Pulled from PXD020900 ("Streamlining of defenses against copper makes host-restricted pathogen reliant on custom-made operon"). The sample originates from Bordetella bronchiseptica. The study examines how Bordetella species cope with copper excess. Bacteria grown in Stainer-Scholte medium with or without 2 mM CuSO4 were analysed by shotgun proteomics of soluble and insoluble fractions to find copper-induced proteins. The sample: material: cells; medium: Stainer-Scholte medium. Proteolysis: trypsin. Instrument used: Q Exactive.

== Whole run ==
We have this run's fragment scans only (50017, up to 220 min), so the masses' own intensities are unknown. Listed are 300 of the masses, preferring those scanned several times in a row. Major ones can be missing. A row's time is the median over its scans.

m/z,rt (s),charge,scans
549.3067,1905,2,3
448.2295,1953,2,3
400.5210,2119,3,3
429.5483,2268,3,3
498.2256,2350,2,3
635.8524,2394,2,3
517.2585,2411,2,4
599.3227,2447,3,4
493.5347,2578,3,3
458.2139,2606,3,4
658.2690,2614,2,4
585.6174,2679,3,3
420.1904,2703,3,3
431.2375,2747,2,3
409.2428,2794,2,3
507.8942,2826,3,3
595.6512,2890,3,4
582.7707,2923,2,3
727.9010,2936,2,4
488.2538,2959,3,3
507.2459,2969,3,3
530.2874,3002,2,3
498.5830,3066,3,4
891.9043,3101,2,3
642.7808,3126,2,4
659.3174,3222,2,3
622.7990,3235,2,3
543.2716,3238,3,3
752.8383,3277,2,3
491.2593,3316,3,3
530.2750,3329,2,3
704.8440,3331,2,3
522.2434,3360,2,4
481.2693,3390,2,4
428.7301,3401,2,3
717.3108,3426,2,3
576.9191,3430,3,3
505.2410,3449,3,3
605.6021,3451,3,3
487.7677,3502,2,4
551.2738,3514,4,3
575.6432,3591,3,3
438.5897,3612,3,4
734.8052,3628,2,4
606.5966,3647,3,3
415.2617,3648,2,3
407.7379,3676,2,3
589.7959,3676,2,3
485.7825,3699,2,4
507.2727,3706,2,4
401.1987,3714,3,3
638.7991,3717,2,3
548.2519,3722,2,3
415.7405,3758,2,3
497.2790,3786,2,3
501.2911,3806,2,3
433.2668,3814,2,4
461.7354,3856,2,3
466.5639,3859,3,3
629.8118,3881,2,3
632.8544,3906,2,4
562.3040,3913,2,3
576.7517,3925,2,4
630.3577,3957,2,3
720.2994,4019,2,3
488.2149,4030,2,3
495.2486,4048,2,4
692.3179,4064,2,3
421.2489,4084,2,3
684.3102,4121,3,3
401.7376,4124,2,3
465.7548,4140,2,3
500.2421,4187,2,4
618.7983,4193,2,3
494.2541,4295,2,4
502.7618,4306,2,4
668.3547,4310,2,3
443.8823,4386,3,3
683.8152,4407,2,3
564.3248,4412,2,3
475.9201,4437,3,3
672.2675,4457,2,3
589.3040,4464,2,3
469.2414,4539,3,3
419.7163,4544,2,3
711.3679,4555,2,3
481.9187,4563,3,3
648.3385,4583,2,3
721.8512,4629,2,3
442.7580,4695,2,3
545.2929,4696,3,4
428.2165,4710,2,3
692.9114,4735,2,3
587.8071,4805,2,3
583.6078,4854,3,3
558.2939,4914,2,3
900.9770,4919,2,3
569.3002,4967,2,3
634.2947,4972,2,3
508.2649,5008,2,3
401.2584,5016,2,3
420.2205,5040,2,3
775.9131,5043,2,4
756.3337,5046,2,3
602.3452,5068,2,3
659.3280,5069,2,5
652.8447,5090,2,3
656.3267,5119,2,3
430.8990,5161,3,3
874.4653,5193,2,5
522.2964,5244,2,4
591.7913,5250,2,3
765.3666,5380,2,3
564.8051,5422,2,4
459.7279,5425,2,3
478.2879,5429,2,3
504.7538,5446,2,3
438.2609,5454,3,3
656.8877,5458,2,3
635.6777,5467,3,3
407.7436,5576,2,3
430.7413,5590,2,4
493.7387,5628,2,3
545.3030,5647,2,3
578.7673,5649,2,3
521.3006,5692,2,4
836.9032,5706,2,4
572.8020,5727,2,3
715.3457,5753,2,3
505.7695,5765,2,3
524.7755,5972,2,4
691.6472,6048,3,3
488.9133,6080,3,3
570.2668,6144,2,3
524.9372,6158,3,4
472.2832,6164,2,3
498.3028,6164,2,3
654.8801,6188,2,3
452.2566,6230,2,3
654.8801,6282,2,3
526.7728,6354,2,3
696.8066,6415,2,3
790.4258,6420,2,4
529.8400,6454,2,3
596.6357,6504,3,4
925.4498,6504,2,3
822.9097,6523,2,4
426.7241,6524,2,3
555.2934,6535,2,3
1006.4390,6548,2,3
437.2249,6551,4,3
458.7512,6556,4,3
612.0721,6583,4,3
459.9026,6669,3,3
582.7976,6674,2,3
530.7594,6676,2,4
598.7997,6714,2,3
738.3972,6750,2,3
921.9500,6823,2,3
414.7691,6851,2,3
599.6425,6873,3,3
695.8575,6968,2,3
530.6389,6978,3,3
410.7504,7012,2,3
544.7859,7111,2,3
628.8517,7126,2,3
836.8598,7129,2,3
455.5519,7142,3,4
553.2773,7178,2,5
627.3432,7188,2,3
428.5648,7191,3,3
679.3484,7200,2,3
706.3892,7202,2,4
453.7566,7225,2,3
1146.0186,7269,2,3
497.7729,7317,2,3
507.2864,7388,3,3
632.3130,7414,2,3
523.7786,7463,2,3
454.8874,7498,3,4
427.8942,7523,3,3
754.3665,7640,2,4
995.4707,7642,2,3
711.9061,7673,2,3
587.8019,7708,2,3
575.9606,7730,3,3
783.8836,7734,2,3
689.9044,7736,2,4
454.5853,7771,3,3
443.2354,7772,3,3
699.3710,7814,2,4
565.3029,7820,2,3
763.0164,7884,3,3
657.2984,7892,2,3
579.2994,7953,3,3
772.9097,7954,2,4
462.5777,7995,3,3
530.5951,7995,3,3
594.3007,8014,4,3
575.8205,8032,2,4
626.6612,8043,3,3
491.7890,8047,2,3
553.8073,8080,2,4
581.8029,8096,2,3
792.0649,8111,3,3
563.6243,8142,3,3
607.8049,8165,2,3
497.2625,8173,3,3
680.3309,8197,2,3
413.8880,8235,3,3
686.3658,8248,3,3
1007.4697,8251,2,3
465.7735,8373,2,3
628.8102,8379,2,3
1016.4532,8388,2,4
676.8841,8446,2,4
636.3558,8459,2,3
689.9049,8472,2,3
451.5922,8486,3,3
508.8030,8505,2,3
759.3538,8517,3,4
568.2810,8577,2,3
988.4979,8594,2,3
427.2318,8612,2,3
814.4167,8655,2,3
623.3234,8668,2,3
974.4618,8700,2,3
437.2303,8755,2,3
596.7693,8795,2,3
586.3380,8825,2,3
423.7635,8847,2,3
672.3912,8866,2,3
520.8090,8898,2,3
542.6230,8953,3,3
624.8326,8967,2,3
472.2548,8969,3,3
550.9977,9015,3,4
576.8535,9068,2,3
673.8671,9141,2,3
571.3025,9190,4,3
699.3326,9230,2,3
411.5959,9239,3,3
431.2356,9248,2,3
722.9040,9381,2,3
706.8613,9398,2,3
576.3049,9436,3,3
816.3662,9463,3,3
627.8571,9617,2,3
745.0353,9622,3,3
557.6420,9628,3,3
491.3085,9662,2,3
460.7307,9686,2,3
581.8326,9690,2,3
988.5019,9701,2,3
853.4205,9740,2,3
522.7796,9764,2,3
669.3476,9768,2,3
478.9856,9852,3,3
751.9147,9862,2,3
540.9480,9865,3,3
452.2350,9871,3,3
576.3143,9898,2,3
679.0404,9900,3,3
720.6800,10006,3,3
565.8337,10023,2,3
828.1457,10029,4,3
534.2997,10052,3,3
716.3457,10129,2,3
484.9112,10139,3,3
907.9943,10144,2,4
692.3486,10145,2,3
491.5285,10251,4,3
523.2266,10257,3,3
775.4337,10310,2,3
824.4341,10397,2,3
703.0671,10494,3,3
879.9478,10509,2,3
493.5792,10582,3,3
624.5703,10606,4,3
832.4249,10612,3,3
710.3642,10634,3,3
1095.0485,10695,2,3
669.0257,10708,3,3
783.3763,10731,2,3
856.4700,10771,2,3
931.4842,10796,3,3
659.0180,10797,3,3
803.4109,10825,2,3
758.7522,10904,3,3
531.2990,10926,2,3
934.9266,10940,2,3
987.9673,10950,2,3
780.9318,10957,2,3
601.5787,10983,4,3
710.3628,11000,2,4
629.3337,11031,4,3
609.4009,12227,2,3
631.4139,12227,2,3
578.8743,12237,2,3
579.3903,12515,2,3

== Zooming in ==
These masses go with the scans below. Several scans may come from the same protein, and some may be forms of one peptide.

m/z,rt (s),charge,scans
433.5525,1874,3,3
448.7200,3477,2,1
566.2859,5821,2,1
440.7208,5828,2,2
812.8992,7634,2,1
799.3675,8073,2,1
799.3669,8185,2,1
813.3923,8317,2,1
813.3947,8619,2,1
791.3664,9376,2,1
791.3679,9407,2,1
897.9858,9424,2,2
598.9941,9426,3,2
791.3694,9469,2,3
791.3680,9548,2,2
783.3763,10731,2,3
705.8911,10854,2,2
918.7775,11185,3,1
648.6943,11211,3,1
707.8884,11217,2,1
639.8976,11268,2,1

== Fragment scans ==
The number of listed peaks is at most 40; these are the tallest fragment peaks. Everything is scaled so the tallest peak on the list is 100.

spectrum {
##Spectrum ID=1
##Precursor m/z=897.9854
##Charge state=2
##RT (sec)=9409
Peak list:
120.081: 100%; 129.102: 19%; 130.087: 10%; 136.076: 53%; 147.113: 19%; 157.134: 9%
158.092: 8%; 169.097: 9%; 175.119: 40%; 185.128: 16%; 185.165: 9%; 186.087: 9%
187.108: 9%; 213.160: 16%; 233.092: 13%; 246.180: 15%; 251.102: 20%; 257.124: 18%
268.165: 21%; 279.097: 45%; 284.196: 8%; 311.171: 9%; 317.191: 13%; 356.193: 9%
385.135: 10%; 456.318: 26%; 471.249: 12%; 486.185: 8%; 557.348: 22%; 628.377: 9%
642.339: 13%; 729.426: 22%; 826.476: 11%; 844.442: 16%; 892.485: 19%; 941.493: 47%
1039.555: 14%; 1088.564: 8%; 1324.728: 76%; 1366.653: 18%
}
Candidate sequences:
1) ALVLDRDDAPAIVEAAR [probable, 90%]
Protein: Acetylornithine aminotransferase 2 (argD2, Q7WDN7)
Interpreted peaks:
175.119 y1 +R
317.191 y3 +AA
729.426 y7
826.476 y8 +P
642.339 y12^2
185.128 b2 +AL
284.196 b3 +V
158.092 y1-NH3
157.134 a2

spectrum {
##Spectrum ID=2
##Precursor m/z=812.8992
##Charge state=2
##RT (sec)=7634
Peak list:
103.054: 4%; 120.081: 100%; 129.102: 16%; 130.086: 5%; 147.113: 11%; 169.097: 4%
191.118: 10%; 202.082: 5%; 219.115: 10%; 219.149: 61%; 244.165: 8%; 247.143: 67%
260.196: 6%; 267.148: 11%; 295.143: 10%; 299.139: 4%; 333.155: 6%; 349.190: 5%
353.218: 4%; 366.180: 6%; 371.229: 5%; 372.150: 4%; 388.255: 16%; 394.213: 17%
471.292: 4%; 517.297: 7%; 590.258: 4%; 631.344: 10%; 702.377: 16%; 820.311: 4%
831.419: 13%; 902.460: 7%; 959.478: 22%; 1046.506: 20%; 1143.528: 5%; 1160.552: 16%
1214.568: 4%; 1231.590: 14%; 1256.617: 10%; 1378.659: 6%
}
Candidate sequences:
1) VFFANSGAEANEGAIK [secure, 99%]
Protein: Acetylornithine aminotransferase 2 (argD2, Q7WDN7)
Interpreted peaks:
147.113 y1 +K
260.196 y2 +I
388.255 y4 +GA
517.297 y5 +E
631.344 y6 +N
702.377 y7 +A
831.419 y8 +E
902.460 y9 +A
959.478 y10 +G
1046.506 y11 +S
1160.552 y12 +N
1231.590 y13 +A
1378.659 y14 +F
247.143 b2 +VF
394.213 b3 +F
129.102 y1-H2O
130.086 y1-NH3
371.229 y4-NH3
1143.528 y12-NH3
1214.568 y13-NH3
219.149 a2
202.082 internal NS
267.148 internal FF-CO
295.143 internal FF
333.155 internal FAN
366.180 internal FFA
372.150 internal ANEG
120.081 imm F

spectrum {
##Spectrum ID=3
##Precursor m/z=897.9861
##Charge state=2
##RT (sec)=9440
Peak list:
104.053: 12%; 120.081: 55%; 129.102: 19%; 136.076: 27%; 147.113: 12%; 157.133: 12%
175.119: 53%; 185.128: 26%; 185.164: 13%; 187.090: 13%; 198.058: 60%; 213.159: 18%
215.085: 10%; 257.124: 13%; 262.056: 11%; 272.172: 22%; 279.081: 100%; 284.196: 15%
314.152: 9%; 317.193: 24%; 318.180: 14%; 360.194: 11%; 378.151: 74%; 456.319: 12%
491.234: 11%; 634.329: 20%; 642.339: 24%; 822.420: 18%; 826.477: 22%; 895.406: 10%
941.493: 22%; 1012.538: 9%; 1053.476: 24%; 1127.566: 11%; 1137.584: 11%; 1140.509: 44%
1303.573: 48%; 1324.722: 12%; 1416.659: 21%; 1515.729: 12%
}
The same precursor as scan 1. Recurring here: scan 1's b2, b3, y1, y3, y8 and y12^2.
Candidate sequences:
1) ALVLDRDDAPAIVEAAR [secure, 99%]
Protein: Acetylornithine aminotransferase 2 (argD2, Q7WDN7)
Interpreted peaks:
175.119 y1 +R
317.193 y3 +AA
826.477 y8
1012.538 y10 +DA
1127.566 y11 +D
642.339 y12^2 +R
185.128 b2 +AL
284.196 b3 +V
1137.584 b11
157.133 a2
Probably co-isolated: M[Oxidation]MVLYSGTTC[Carbamidomethyl]PFSQR/2 at m/z 897.40, with b2 279.081, b3 378.151, b4 491.234, y5 634.329, y7 895.406, y9 1053.476, y10 1140.509, y11 1303.573, y12 1416.659, y13 1515.729

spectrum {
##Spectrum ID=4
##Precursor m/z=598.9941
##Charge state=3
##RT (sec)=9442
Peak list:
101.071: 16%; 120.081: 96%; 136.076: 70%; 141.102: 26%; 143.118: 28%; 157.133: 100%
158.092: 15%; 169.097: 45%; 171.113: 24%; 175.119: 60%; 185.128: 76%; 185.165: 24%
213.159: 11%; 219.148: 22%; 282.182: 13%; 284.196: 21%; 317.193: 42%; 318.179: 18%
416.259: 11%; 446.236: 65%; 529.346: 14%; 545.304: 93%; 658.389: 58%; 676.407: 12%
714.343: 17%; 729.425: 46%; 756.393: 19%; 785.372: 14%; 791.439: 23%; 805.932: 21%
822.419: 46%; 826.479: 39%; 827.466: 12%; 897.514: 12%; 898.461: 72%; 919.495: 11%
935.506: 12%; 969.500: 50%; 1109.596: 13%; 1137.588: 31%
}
Same neutral mass as scan 3, at another charge and at about the same time. The peaks in common include scan 3's b2, b3, b11, y1, y3 and y8.
Candidate sequences:
1) ALVLDRDDAPAIVEAAR [secure, 99%]
Protein: Acetylornithine aminotransferase 2 (argD2, Q7WDN7)
Interpreted peaks:
175.119 y1 +R
317.193 y3 +AA
446.236 y4 +E
545.304 y5 +V
658.389 y6 +I
729.425 y7 +A
826.479 y8 +P
897.514 y9 +A
756.393 y14^2
805.932 y15^2 +V
185.128 b2 +AL
284.196 b3 +V
898.461 b8
969.500 b9 +A
1137.588 b11 +PA
158.092 y1-NH3
157.133 a2
1109.596 a11
141.102 internal AP-CO
169.097 internal AP
185.165 internal LV-CO
213.159 internal LV
282.182 internal PAI

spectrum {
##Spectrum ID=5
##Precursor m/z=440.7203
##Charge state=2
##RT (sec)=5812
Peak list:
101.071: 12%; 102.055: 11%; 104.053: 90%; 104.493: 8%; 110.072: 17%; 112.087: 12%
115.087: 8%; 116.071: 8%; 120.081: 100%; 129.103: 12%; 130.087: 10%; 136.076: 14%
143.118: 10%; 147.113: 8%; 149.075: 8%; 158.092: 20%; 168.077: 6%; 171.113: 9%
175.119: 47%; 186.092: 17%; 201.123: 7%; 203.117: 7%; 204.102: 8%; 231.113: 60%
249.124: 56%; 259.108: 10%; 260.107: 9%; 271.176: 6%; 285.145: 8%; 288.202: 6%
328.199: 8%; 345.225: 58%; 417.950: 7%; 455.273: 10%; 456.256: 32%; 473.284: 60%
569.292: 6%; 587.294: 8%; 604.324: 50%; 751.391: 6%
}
Candidate sequences:
1) EFMQGLR [secure, 99%]
Protein: Acetylornithine aminotransferase 2 (argD2, Q7WDN7)
Interpreted peaks:
175.119 y1 +R
288.202 y2 +L
345.225 y3 +G
473.284 y4 +Q
604.324 y5 +M
751.391 y6 +F
158.092 y1-NH3
271.176 y2-NH3
328.199 y3-NH3
455.273 y4-H2O
456.256 y4-NH3
587.294 y5-NH3
259.108 b2-H2O
102.055 a1
249.124 a2
143.118 internal GL-CO
171.113 internal GL
260.107 internal MQ
101.071 imm Q
104.053 imm M
112.087 imm R-NH3
120.081 imm F

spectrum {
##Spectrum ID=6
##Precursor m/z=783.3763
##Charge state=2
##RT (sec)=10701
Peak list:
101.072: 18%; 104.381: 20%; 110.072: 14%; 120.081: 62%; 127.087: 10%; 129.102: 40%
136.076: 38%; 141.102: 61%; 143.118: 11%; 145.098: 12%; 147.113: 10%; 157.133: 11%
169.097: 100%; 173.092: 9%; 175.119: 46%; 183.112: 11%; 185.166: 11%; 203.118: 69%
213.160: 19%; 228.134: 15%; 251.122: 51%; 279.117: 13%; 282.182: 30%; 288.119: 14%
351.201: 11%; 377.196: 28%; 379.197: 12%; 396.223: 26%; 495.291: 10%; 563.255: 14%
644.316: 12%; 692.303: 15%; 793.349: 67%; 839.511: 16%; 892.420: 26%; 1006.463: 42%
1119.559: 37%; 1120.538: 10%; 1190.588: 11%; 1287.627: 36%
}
Candidate sequences:
1) FMPALNVTEADMAR [secure, 99%]
Protein: Acetylornithine aminotransferase 2 (argD2, Q7WDN7)
Interpreted peaks:
175.119 y1 +R
377.196 y3 +MA
563.255 y5 +AD
692.303 y6 +E
793.349 y7 +T
892.420 y8 +V
1006.463 y9 +N
1119.559 y10 +L
1190.588 y11 +A
1287.627 y12 +P
644.316 y12^2
279.117 b2 +FM
251.122 a2
141.102 internal PA-CO
169.097 internal PA
228.134 internal LN
282.182 internal PAL
396.223 internal PALN
495.291 internal PALNV
120.081 imm F

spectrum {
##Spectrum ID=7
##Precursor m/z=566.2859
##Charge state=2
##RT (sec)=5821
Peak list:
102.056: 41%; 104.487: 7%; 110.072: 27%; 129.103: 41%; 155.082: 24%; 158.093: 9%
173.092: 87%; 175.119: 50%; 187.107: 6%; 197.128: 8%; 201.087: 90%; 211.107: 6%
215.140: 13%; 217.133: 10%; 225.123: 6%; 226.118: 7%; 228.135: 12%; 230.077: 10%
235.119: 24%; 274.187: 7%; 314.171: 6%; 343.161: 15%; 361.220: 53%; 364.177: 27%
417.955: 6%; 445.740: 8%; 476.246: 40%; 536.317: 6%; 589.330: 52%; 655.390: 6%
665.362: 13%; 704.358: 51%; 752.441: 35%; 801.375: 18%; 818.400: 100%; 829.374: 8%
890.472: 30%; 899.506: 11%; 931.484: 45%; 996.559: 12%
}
Candidate sequences:
1) AEINDLDSVR [secure, 99%]
Protein: Acetylornithine aminotransferase 2 (argD2, Q7WDN7)
Interpreted peaks:
175.119 y1 +R
274.187 y2 +V
361.220 y3 +S
476.246 y4 +D
589.330 y5 +L
704.358 y6 +D
818.400 y7 +N
931.484 y8 +I
201.087 b2 +AE
314.171 b3 +I
158.093 y1-NH3
801.375 y7-NH3
173.092 a2
187.107 internal SV
228.135 internal IN
230.077 internal ND
343.161 internal IND
102.056 imm E

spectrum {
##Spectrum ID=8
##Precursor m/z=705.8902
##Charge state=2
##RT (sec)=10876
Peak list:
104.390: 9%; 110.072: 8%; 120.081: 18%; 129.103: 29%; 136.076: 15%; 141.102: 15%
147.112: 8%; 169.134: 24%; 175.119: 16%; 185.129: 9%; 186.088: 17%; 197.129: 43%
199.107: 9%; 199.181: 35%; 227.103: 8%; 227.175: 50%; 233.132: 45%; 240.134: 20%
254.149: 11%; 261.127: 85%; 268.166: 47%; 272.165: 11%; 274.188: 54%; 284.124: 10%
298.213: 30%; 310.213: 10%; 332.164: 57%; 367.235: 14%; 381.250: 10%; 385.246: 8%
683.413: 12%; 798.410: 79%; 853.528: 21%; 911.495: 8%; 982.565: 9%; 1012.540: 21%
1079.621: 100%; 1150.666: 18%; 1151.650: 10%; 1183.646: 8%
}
Candidate sequences:
1) M[Oxidation]LAPEGLLLNAPR [secure, 99%]
Protein: Acetylornithine aminotransferase 2 (argD2, Q7WDN7)
Interpreted peaks:
175.119 y1 +R
683.413 y6
853.528 y8 +GL
982.565 y9 +E
1079.621 y10 +P
1150.666 y11 +A
261.127 b2 +M[Oxidation]L
332.164 b3 +A
197.129 b2-CH4SO
268.166 b3-CH4SO
233.132 a2
284.124 internal PEG
Probably co-isolated: ILAVTLPSPAGDVR/2 at m/z 704.91, with b2 227.175, y2 274.188, b3 298.213, y8 798.410, y9 911.495, y10 1012.540

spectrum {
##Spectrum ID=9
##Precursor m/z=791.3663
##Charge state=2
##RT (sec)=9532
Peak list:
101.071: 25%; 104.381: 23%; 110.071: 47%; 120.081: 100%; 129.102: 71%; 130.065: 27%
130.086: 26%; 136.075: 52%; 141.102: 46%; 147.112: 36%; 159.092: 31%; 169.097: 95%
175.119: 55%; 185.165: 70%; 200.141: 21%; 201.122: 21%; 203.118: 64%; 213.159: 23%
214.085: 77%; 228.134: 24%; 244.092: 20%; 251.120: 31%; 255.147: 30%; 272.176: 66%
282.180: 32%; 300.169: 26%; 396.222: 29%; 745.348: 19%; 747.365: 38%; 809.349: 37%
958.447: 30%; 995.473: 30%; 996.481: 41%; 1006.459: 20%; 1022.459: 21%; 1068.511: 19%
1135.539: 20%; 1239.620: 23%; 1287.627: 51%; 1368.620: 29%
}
Against scan 6, the neutral mass is about 15.98 Da heavier. The peaks in common include that scan's y1. Shifted by that mass: that scan's y9 to 1022.459, y10 to 1135.539.
Candidate sequences:
1) FMPALNVTEADM[Oxidation]AR [probable, 90%]
Protein: Acetylornithine aminotransferase 2 (argD2, Q7WDN7)
Interpreted peaks:
175.119 y1 +R
809.349 y7
1022.459 y9 +NV
1135.539 y10 +L
745.348 y7-CH4SO
251.120 a2
120.081 imm F

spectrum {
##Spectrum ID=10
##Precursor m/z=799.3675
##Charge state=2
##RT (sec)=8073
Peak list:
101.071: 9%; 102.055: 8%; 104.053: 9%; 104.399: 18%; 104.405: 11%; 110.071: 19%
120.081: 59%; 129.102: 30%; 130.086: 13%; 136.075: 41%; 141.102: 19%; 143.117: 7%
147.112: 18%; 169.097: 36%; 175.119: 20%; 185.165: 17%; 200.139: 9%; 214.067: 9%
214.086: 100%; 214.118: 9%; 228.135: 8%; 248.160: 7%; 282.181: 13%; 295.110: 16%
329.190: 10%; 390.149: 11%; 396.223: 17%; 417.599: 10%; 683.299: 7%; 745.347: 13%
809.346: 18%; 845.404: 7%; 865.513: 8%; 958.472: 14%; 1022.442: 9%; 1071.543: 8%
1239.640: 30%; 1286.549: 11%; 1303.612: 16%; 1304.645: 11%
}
Relative to scan 9, this peptide measures about 16.00 Da heavier. The peaks in common include scan 9's y1, y7 and y9.
Candidate sequences:
1) FM[Oxidation]PALNVTEADM[Oxidation]AR [probable, 90%]
Protein: Acetylornithine aminotransferase 2 (argD2, Q7WDN7)
Interpreted peaks:
175.119 y1 +R
809.346 y7
1022.442 y9 +NV
1303.612 y12 +PAL
295.110 b2 +FM[Oxidation]
329.190 y3-CH4SO
745.347 y7-CH4SO
1071.543 y10-CH4SO
282.181 internal PAL
396.223 internal PALN
102.055 imm E
104.053 imm M
120.081 imm F

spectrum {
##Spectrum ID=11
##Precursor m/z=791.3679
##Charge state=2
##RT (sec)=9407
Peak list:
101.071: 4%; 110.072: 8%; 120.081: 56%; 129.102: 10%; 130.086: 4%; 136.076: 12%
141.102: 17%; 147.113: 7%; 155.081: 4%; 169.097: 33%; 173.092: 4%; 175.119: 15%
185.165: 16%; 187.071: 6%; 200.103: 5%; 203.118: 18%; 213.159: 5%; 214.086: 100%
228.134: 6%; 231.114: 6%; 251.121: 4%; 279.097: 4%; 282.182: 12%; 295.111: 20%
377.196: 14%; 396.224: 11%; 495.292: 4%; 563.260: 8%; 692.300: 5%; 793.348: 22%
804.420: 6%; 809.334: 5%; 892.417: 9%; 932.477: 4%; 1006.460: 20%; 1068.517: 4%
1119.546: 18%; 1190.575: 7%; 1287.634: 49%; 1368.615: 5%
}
Relative to scan 10, this peptide measures about 16.00 Da lighter. Shared peaks include scan 10's b2 and y1. Shifted by that mass: that scan's y7 to 793.348, y9 to 1006.460, y12 to 1287.634.
Candidate sequences:
1) FM[Oxidation]PALNVTEADMAR [probable, 90%]
Protein: Acetylornithine aminotransferase 2 (argD2, Q7WDN7)
Interpreted peaks:
175.119 y1 +R
377.196 y3 +MA
563.260 y5 +AD
692.300 y6 +E
793.348 y7 +T
892.417 y8 +V
1006.460 y9 +N
1119.546 y10 +L
1190.575 y11 +A
1287.634 y12 +P
295.111 b2 +FM[Oxidation]
231.114 b2-CH4SO
141.102 internal PA-CO
169.097 internal PA
187.071 internal AD
228.134 internal LN
282.182 internal PAL
396.224 internal PALN
495.292 internal PALNV
120.081 imm F

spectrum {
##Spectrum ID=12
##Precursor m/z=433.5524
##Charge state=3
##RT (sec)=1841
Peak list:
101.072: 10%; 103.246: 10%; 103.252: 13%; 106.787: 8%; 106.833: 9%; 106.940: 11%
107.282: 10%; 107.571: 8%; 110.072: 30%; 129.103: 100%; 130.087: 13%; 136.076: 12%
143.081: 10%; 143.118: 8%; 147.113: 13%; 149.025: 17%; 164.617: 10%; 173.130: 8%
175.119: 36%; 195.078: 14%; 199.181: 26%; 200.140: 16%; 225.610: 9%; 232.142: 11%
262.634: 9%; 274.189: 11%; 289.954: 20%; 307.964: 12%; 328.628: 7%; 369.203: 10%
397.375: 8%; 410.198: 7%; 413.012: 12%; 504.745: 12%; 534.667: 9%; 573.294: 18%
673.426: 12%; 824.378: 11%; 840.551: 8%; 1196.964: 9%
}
Candidate sequences:
1) IITM[Oxidation]NHGFHGR [secure, 99%]
Protein: Acetylornithine aminotransferase 2 (argD2, Q7WDN7)
Interpreted peaks:
175.119 y1 +R
232.142 y2 +G
369.203 y3 +H
573.294 y5 +GF
824.378 y7 +NH
199.181 a2
110.072 imm H

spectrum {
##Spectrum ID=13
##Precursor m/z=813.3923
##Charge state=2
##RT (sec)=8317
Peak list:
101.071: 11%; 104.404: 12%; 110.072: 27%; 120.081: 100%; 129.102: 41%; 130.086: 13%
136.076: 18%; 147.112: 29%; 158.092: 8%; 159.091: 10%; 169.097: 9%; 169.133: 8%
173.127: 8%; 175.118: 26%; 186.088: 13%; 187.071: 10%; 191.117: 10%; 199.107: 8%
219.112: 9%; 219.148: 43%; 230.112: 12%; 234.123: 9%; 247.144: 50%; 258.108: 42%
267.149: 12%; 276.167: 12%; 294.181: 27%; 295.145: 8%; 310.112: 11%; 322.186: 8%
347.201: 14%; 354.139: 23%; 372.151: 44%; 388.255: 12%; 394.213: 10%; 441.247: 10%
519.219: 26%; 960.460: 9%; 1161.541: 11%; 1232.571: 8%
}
Relative to scan 2, this peptide measures about 0.99 Da heavier. Recurring here: that scan's b2, b3, y1 and y4. Shifted by that mass: scan 2's y10 to 960.460, y12 to 1161.541, y13 to 1232.571.
Candidate sequences:
1) VFFANSGAEAN[Deamidated]EGAIK [favoured, 70%]
2) VFFAN[Deamidated]SGAEANEGAIK [outside chance, 5%]
3) none of these [outside chance, 25%]
The peaks do not settle the modification site.
Protein: Acetylornithine aminotransferase 2 (argD2, Q7WDN7), if the peptide is right
Interpreted peaks under the best match:
147.112 y1 +K
388.255 y4 +GAI
960.460 y10
1161.541 y12 +NS
1232.571 y13 +A
247.144 b2 +VF
394.213 b3 +F
129.102 y1-H2O
130.086 y1-NH3
219.148 a2
258.108 internal GAE
120.081 imm F

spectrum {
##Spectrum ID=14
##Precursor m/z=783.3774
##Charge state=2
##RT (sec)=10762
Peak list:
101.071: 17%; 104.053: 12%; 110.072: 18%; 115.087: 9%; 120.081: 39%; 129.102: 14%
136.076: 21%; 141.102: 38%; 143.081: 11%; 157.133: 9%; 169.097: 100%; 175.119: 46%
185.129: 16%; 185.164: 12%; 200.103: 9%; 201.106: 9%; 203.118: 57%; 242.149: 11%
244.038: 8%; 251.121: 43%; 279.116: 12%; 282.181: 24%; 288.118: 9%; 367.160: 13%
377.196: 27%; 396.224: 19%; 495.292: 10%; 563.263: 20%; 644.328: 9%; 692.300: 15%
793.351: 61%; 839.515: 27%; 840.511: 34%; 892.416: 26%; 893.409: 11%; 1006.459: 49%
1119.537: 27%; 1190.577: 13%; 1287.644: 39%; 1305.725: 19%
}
Same precursor as scan 6. Recurring here: that scan's y6, y7, y8, y9, y10, y11, y12 and y12^2.
Candidate sequences:
1) FMPALNVTEADMAR [secure, 99%]
Protein: Acetylornithine aminotransferase 2 (argD2, Q7WDN7)
Interpreted peaks:
175.119 y1 +R
377.196 y3 +MA
563.263 y5 +AD
692.300 y6 +E
793.351 y7 +T
892.416 y8 +V
1006.459 y9 +N
1119.537 y10 +L
1190.577 y11 +A
1287.644 y12 +P
644.328 y12^2
279.116 b2 +FM
251.121 a2
141.102 internal PA-CO
157.133 internal AL-CO
169.097 internal PA
185.129 internal AL
282.181 internal PAL
396.224 internal PALN
495.292 internal PALNV
104.053 imm M
120.081 imm F

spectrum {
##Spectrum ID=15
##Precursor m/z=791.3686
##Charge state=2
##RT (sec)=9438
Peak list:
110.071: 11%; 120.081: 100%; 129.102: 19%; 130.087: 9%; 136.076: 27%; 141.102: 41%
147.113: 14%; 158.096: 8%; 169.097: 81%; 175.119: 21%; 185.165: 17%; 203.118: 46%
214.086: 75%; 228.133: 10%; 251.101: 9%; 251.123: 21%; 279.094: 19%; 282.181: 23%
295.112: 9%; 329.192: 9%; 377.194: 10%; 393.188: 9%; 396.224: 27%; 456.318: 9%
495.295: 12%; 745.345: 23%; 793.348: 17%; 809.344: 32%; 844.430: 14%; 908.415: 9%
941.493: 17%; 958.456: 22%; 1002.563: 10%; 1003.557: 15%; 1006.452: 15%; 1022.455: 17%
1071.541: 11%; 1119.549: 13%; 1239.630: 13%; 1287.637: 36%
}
Same precursor as scan 11. Recurring here: that scan's b2, y1, y3, y7, y9, y10 and y12.
Candidate sequences:
1) FM[Oxidation]PALNVTEADMAR [probable, 90%]
Protein: Acetylornithine aminotransferase 2 (argD2, Q7WDN7)
Interpreted peaks:
175.119 y1 +R
377.194 y3 +MA
793.348 y7
1006.452 y9 +NV
1119.549 y10 +L
1287.637 y12 +PA
295.112 b2 +FM[Oxidation]
282.181 internal PAL
396.224 internal PALN
495.295 internal PALNV
120.081 imm F

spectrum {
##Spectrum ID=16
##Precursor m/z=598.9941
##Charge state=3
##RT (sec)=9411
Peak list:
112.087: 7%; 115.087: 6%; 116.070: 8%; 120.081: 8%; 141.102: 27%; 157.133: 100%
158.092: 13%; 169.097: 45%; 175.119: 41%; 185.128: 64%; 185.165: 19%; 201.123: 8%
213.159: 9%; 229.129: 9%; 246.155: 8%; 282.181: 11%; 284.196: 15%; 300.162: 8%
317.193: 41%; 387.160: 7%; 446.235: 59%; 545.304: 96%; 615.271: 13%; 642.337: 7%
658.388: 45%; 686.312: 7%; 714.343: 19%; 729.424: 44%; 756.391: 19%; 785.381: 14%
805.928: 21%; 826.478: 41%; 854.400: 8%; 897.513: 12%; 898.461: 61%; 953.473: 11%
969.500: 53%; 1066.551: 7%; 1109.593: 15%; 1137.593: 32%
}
The same precursor as scan 4. Recurring here: that scan's y4, y5, y6, y7, y8, y9, y14^2 and y15^2.
Candidate sequences:
1) ALVLDRDDAPAIVEAAR [secure, 99%]
Protein: Acetylornithine aminotransferase 2 (argD2, Q7WDN7)
Interpreted peaks:
175.119 y1 +R
246.155 y2 +A
317.193 y3 +A
446.235 y4 +E
545.304 y5 +V
658.388 y6 +I
729.424 y7 +A
826.478 y8 +P
897.513 y9 +A
642.337 y12^2 +RDD
756.391 y14^2 +LD
805.928 y15^2 +V
185.128 b2 +AL
284.196 b3 +V
898.461 b8
969.500 b9 +A
1066.551 b10 +P
1137.593 b11 +A
158.092 y1-NH3
229.129 y2-NH3
157.133 a2
1109.593 a11
141.102 internal AP-CO
169.097 internal AP
185.165 internal LV-CO
213.159 internal LV
282.181 internal PAI
387.160 internal DRD
112.087 imm R-NH3

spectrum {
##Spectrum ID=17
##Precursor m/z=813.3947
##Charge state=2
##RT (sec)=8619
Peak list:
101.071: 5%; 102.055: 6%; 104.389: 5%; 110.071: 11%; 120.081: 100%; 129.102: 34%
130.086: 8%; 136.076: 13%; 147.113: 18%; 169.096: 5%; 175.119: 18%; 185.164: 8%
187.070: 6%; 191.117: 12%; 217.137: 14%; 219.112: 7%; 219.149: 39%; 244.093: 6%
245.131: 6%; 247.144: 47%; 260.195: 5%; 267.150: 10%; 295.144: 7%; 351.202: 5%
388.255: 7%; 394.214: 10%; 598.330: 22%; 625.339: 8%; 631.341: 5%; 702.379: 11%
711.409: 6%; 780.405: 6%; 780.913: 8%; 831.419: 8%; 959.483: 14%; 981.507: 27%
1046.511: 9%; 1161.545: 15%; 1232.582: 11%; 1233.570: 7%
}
Relative to scan 2, the neutral mass is about 0.99 Da heavier. Recurring here: scan 2's y1, y2, y4, y6, y7, y8, y10 and y11. Moved by the same mass: scan 2's y12 to 1161.545, y13 to 1232.582.
Candidate sequences:
1) VFFAN[Deamidated]SGAEANEGAIK [secure, 99%]
Protein: Acetylornithine aminotransferase 2 (argD2, Q7WDN7)
Interpreted peaks:
147.113 y1 +K
260.195 y2 +I
388.255 y4 +GA
631.341 y6 +NE
702.379 y7 +A
831.419 y8 +E
959.483 y10 +GA
1046.511 y11 +S
1161.545 y12 +N[Deamidated]
1232.582 y13 +A
247.144 b2 +VF
394.214 b3 +F
129.102 y1-H2O
130.086 y1-NH3
219.149 a2
187.070 internal AN[Deamidated]
191.117 internal FA-CO
219.112 internal FA
244.093 internal NE
267.150 internal FF-CO
295.144 internal FF
102.055 imm E
120.081 imm F

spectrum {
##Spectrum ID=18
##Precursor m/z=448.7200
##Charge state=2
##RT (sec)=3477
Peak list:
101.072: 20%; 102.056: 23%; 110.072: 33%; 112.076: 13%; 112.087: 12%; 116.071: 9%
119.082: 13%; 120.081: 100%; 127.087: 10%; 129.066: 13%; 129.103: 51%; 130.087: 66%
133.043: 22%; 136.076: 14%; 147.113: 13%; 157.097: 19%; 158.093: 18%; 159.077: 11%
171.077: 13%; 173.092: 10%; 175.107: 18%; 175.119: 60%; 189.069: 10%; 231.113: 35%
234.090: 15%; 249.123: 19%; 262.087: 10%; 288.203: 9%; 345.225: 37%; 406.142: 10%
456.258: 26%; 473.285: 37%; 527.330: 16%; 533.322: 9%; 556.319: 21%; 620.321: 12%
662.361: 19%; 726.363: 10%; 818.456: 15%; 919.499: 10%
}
Against scan 5, this peptide measures about 16.00 Da heavier. Recurring here: scan 5's y1, y2, y3 and y4. Moved by the same mass: scan 5's y5 to 620.321.
Candidate sequences:
1) EFM[Oxidation]QGLR [secure, 99%]
Protein: Acetylornithine aminotransferase 2 (argD2, Q7WDN7)
Interpreted peaks:
175.119 y1 +R
288.203 y2 +L
345.225 y3 +G
473.285 y4 +Q
620.321 y5 +M[Oxidation]
158.093 y1-NH3
456.258 y4-NH3
556.319 y5-CH4SO
406.142 b3-H2O
102.056 a1
249.123 a2
101.072 imm Q
112.087 imm R-NH3
120.081 imm F

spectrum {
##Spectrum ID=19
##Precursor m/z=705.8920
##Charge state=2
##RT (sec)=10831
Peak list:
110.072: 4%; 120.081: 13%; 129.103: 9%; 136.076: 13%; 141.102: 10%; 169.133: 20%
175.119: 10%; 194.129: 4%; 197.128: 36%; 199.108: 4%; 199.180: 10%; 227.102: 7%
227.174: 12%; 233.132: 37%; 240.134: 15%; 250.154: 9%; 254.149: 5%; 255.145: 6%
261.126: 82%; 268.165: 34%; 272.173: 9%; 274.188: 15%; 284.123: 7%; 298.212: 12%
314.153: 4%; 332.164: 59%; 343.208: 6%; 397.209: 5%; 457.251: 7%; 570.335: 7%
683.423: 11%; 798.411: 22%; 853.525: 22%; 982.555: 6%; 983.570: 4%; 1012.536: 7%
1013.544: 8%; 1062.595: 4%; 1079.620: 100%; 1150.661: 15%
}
Same precursor as scan 8. Recurring here: scan 8's b2, b3, y1, y6, y8, y10 and y11.
Candidate sequences:
1) M[Oxidation]LAPEGLLLNAPR [secure, 99%]
Protein: Acetylornithine aminotransferase 2 (argD2, Q7WDN7)
Interpreted peaks:
175.119 y1 +R
272.173 y2 +P
343.208 y3 +A
457.251 y4 +N
570.335 y5 +L
683.423 y6 +L
853.525 y8 +GL
1079.620 y10 +PE
1150.661 y11 +A
261.126 b2 +M[Oxidation]L
332.164 b3 +A
255.145 y2-NH3
1062.595 y10-NH3
197.128 b2-CH4SO
268.165 b3-CH4SO
314.153 b3-H2O
233.132 a2
199.108 internal PE-CO
199.180 internal LL-CO
227.102 internal PE
227.174 internal LL
284.123 internal PEG
397.209 internal PEGL

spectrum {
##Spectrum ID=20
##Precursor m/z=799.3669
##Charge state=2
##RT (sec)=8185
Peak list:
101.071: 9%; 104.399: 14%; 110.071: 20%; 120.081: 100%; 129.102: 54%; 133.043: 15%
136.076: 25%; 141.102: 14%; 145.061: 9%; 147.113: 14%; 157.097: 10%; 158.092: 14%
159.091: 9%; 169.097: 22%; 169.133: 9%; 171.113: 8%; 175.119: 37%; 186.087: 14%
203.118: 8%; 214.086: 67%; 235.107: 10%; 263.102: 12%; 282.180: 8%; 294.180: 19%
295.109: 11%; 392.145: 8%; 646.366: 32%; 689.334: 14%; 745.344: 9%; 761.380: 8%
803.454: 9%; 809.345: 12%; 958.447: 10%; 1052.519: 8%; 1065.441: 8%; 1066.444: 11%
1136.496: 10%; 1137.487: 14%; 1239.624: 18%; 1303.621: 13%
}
The same precursor as scan 10, but 2 min later. Shared peaks include that scan's b2, y1, y7 and y12.
Candidate sequences:
1) FM[Oxidation]PALNVTEADM[Oxidation]AR [uncertain, 60%]
2) none of these [uncertain, 40%]
Protein: Acetylornithine aminotransferase 2 (argD2, Q7WDN7), if the peptide is right
Interpreted peaks:
175.119 y1 +R
809.345 y7
1303.621 y12
295.109 b2 +FM[Oxidation]
158.092 y1-NH3
745.344 y7-CH4SO
282.180 internal PAL
120.081 imm F

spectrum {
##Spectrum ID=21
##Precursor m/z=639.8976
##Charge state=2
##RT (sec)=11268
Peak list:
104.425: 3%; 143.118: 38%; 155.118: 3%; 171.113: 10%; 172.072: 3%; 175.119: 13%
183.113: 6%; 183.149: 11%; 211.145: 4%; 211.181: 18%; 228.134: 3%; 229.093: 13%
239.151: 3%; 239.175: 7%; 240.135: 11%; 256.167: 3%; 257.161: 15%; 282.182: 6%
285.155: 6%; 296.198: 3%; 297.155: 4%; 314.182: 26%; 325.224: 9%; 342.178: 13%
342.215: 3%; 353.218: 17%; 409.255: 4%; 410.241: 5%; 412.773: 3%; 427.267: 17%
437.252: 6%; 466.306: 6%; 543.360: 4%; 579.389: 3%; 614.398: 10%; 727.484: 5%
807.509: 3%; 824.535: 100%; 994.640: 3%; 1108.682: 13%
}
Candidate sequences:
1) GIGGGIPLAALLAR [secure, 99%]
Protein: Acetylornithine aminotransferase 2 (argD2, Q7WDN7)
Interpreted peaks:
175.119 y1 +R
543.360 y5
614.398 y6 +A
727.484 y7 +L
824.535 y8 +P
412.773 y8^2
994.640 y10 +GI
1108.682 y12 +GG
171.113 b2 +GI
228.134 b3 +G
285.155 b4 +G
342.178 b5 +G
342.215 y3-NH3
807.509 y8-NH3
437.252 b6-H2O
143.118 a2
257.161 a4
314.182 a5
172.072 internal GGG
183.149 internal IP-CO
211.145 internal IP
256.167 internal LAA
282.182 internal PLA
353.218 internal PLAA
466.306 internal PLAAL
579.389 internal PLAALL

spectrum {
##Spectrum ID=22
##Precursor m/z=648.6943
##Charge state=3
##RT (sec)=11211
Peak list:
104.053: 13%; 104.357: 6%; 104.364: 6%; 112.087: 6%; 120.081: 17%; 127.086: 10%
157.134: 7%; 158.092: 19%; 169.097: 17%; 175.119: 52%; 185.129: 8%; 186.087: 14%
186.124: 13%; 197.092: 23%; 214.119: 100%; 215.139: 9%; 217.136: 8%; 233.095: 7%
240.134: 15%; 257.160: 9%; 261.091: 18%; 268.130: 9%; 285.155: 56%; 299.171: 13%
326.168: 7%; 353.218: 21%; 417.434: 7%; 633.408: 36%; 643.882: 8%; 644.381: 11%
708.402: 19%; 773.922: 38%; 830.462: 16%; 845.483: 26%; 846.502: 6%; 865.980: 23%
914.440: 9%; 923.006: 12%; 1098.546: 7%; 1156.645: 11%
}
Candidate sequences:
1) VNALMEITARPDLVFVR [secure, 99%]
Protein: Acetylornithine aminotransferase 2 (argD2, Q7WDN7)
Interpreted peaks:
175.119 y1 +R
633.408 y5
845.483 y7 +PD
643.882 y11^2
708.402 y12^2 +E
773.922 y13^2 +M
830.462 y14^2 +L
865.980 y15^2 +A
923.006 y16^2 +N
214.119 b2 +VN
285.155 b3 +A
158.092 y1-NH3
1156.645 y10-NH3
197.092 b2-NH3
268.130 b3-NH3
186.124 a2
257.160 a3
157.134 internal AL-CO
185.129 internal AL
186.087 internal NA
215.139 internal IT
233.095 internal ME-CO
261.091 internal ME
299.171 internal NAL
326.168 internal PDL
104.053 imm M
112.087 imm R-NH3
120.081 imm F
644.381 y11^2+i

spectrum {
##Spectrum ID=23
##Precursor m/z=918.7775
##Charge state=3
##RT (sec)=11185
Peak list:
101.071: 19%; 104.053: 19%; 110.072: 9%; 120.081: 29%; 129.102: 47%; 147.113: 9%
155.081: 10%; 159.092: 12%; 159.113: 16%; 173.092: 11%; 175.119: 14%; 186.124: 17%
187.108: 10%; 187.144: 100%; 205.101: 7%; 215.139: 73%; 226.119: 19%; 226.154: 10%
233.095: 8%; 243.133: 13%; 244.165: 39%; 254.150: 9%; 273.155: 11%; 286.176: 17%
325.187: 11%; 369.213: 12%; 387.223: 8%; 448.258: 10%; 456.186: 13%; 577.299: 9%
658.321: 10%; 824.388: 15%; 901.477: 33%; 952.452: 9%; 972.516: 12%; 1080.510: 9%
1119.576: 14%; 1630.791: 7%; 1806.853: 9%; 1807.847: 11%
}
Candidate sequences:
1) TLATMSASGKPGWDTMFAPQVEGFPK [probable, 90%]
Protein: Acetylornithine aminotransferase 2 (argD2, Q7WDN7)
Interpreted peaks:
147.113 y1 +K
244.165 y2 +P
448.258 y4 +GF
577.299 y5 +E
901.477 y8 +PQV
972.516 y9 +A
1119.576 y10 +F
1806.853 y16
215.139 b2 +TL
286.176 b3 +A
387.223 b4 +T
129.102 y1-H2O
226.154 y2-H2O
369.213 b4-H2O
658.321 b7-H2O
1080.510 b21-H2O^2
187.144 a2
155.081 internal PG
173.092 internal AT
186.124 internal GK
205.101 internal TM-CO
226.119 internal PQ
233.095 internal TM
273.155 internal SGK
325.187 internal PQV
456.186 internal PGWD
101.071 imm Q
104.053 imm M
120.081 imm F
159.092 imm W
1807.847 y16+i

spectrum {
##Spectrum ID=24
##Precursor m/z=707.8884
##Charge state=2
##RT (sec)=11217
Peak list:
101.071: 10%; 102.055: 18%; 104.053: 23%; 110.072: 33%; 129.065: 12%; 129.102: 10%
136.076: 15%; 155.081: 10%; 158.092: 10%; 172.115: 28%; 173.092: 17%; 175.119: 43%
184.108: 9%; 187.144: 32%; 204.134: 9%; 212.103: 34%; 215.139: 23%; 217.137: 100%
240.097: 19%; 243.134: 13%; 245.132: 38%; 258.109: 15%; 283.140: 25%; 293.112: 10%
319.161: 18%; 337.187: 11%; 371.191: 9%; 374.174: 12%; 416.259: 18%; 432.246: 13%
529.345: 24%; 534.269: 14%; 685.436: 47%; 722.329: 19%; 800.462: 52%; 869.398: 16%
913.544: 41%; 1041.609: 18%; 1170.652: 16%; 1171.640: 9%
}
Candidate sequences:
1) MLEQLDGVIAAVR [secure, 99%]
Protein: Acetylornithine aminotransferase 2 (argD2, Q7WDN7)
Interpreted peaks:
175.119 y1 +R
416.259 y4 +AAV
529.345 y5 +I
685.436 y7 +GV
800.462 y8 +D
913.544 y9 +L
1041.609 y10 +Q
1170.652 y11 +E
245.132 b2 +ML
374.174 b3 +E
158.092 y1-NH3
217.137 a2
215.139 internal LE-CO
240.097 internal EQ-H2O
243.134 internal LE
258.109 internal EQ
371.191 internal LEQ
101.071 imm Q
102.055 imm E
104.053 imm M

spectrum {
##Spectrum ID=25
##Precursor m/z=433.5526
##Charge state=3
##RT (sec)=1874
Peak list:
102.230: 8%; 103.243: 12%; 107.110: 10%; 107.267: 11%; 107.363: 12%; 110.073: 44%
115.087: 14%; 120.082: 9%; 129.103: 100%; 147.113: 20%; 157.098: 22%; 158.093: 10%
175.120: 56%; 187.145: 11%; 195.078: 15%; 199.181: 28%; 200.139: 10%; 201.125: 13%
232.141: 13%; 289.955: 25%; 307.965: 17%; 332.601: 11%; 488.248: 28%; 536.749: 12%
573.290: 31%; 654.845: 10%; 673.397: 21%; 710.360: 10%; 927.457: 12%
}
The same precursor as scan 12. Recurring here: scan 12's y1, y2 and y5.
Candidate sequences:
1) IITM[Oxidation]NHGFHGR [secure, 99%]
Protein: Acetylornithine aminotransferase 2 (argD2, Q7WDN7)
Interpreted peaks:
175.120 y1 +R
232.141 y2 +G
573.290 y5 +GFH
710.360 y6 +H
536.749 y9^2 +TM[Oxidation]N
158.093 y1-NH3
199.181 a2
110.073 imm H
120.082 imm F

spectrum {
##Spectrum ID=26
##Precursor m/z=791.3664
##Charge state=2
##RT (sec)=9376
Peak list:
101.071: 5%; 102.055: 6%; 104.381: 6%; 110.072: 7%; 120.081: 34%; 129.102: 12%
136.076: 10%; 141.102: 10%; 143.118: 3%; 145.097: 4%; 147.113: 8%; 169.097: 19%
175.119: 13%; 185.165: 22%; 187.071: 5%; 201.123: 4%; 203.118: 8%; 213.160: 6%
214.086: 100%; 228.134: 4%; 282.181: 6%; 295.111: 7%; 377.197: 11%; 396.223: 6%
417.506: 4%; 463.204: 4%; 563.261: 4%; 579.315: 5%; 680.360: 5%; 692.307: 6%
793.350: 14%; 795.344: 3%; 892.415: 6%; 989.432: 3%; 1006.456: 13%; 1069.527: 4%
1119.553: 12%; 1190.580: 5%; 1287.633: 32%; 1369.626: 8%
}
The same precursor as scan 11. The peaks in common include scan 11's y5, y6, y7, y8, y9, y10, y11 and y12.
Candidate sequences:
1) FM[Oxidation]PALNVTEADMAR [probable, 90%]
Protein: Acetylornithine aminotransferase 2 (argD2, Q7WDN7)
Interpreted peaks:
175.119 y1 +R
377.197 y3 +MA
563.261 y5 +AD
692.307 y6 +E
793.350 y7 +T
892.415 y8 +V
1006.456 y9 +N
1119.553 y10 +L
1190.580 y11 +A
1287.633 y12 +P
295.111 b2 +FM[Oxidation]
463.204 b4 +PA
989.432 y9-NH3
282.181 internal PAL
396.223 internal PALN
102.055 imm E
120.081 imm F

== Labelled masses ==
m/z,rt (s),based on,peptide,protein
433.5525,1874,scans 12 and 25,IITM[Oxidation]NHGFHGR,argD2
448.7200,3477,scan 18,EFM[Oxidation]QGLR,argD2
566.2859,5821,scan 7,AEINDLDSVR,argD2
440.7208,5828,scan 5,EFMQGLR,argD2
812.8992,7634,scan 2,VFFANSGAEANEGAIK,argD2
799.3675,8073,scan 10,FM[Oxidation]PALNVTEADM[Oxidation]AR,argD2
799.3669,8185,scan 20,FM[Oxidation]PALNVTEADM[Oxidation]AR (uncertain),"argD2, if the peptide is right"
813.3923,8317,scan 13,VFFANSGAEAN[Deamidated]EGAIK (uncertain),"argD2, if the peptide is right"
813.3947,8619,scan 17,VFFAN[Deamidated]SGAEANEGAIK,argD2
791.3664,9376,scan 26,FM[Oxidation]PALNVTEADMAR,argD2
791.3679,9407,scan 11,FM[Oxidation]PALNVTEADMAR,argD2
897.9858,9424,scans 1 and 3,ALVLDRDDAPAIVEAAR,argD2
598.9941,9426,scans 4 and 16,ALVLDRDDAPAIVEAAR,argD2
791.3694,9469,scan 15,FM[Oxidation]PALNVTEADMAR,argD2
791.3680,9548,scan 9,FMPALNVTEADM[Oxidation]AR,argD2
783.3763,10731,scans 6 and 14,FMPALNVTEADMAR,argD2
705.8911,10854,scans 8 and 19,M[Oxidation]LAPEGLLLNAPR,argD2
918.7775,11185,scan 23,TLATMSASGKPGWDTMFAPQVEGFPK,argD2
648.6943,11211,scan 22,VNALMEITARPDLVFVR,argD2
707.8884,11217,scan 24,MLEQLDGVIAAVR,argD2
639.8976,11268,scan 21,GIGGGIPLAALLAR,argD2

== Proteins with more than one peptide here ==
- Scans 1, 2, 3, 4, 5, 6, 7, 8, 9, 10, 11, 12, 14, 15, 16, 17, 18, 19, 21, 22, 23, 24, 25 and 26: 11 peptides of Acetylornithine aminotransferase 2 (argD2, Q7WDN7). These scans cover residues 8-24, 96-111, 127-173, 200-206, 249-262, 334-363 and 369-395 of its 396 residues. Scans 13 and 20 may belong here too.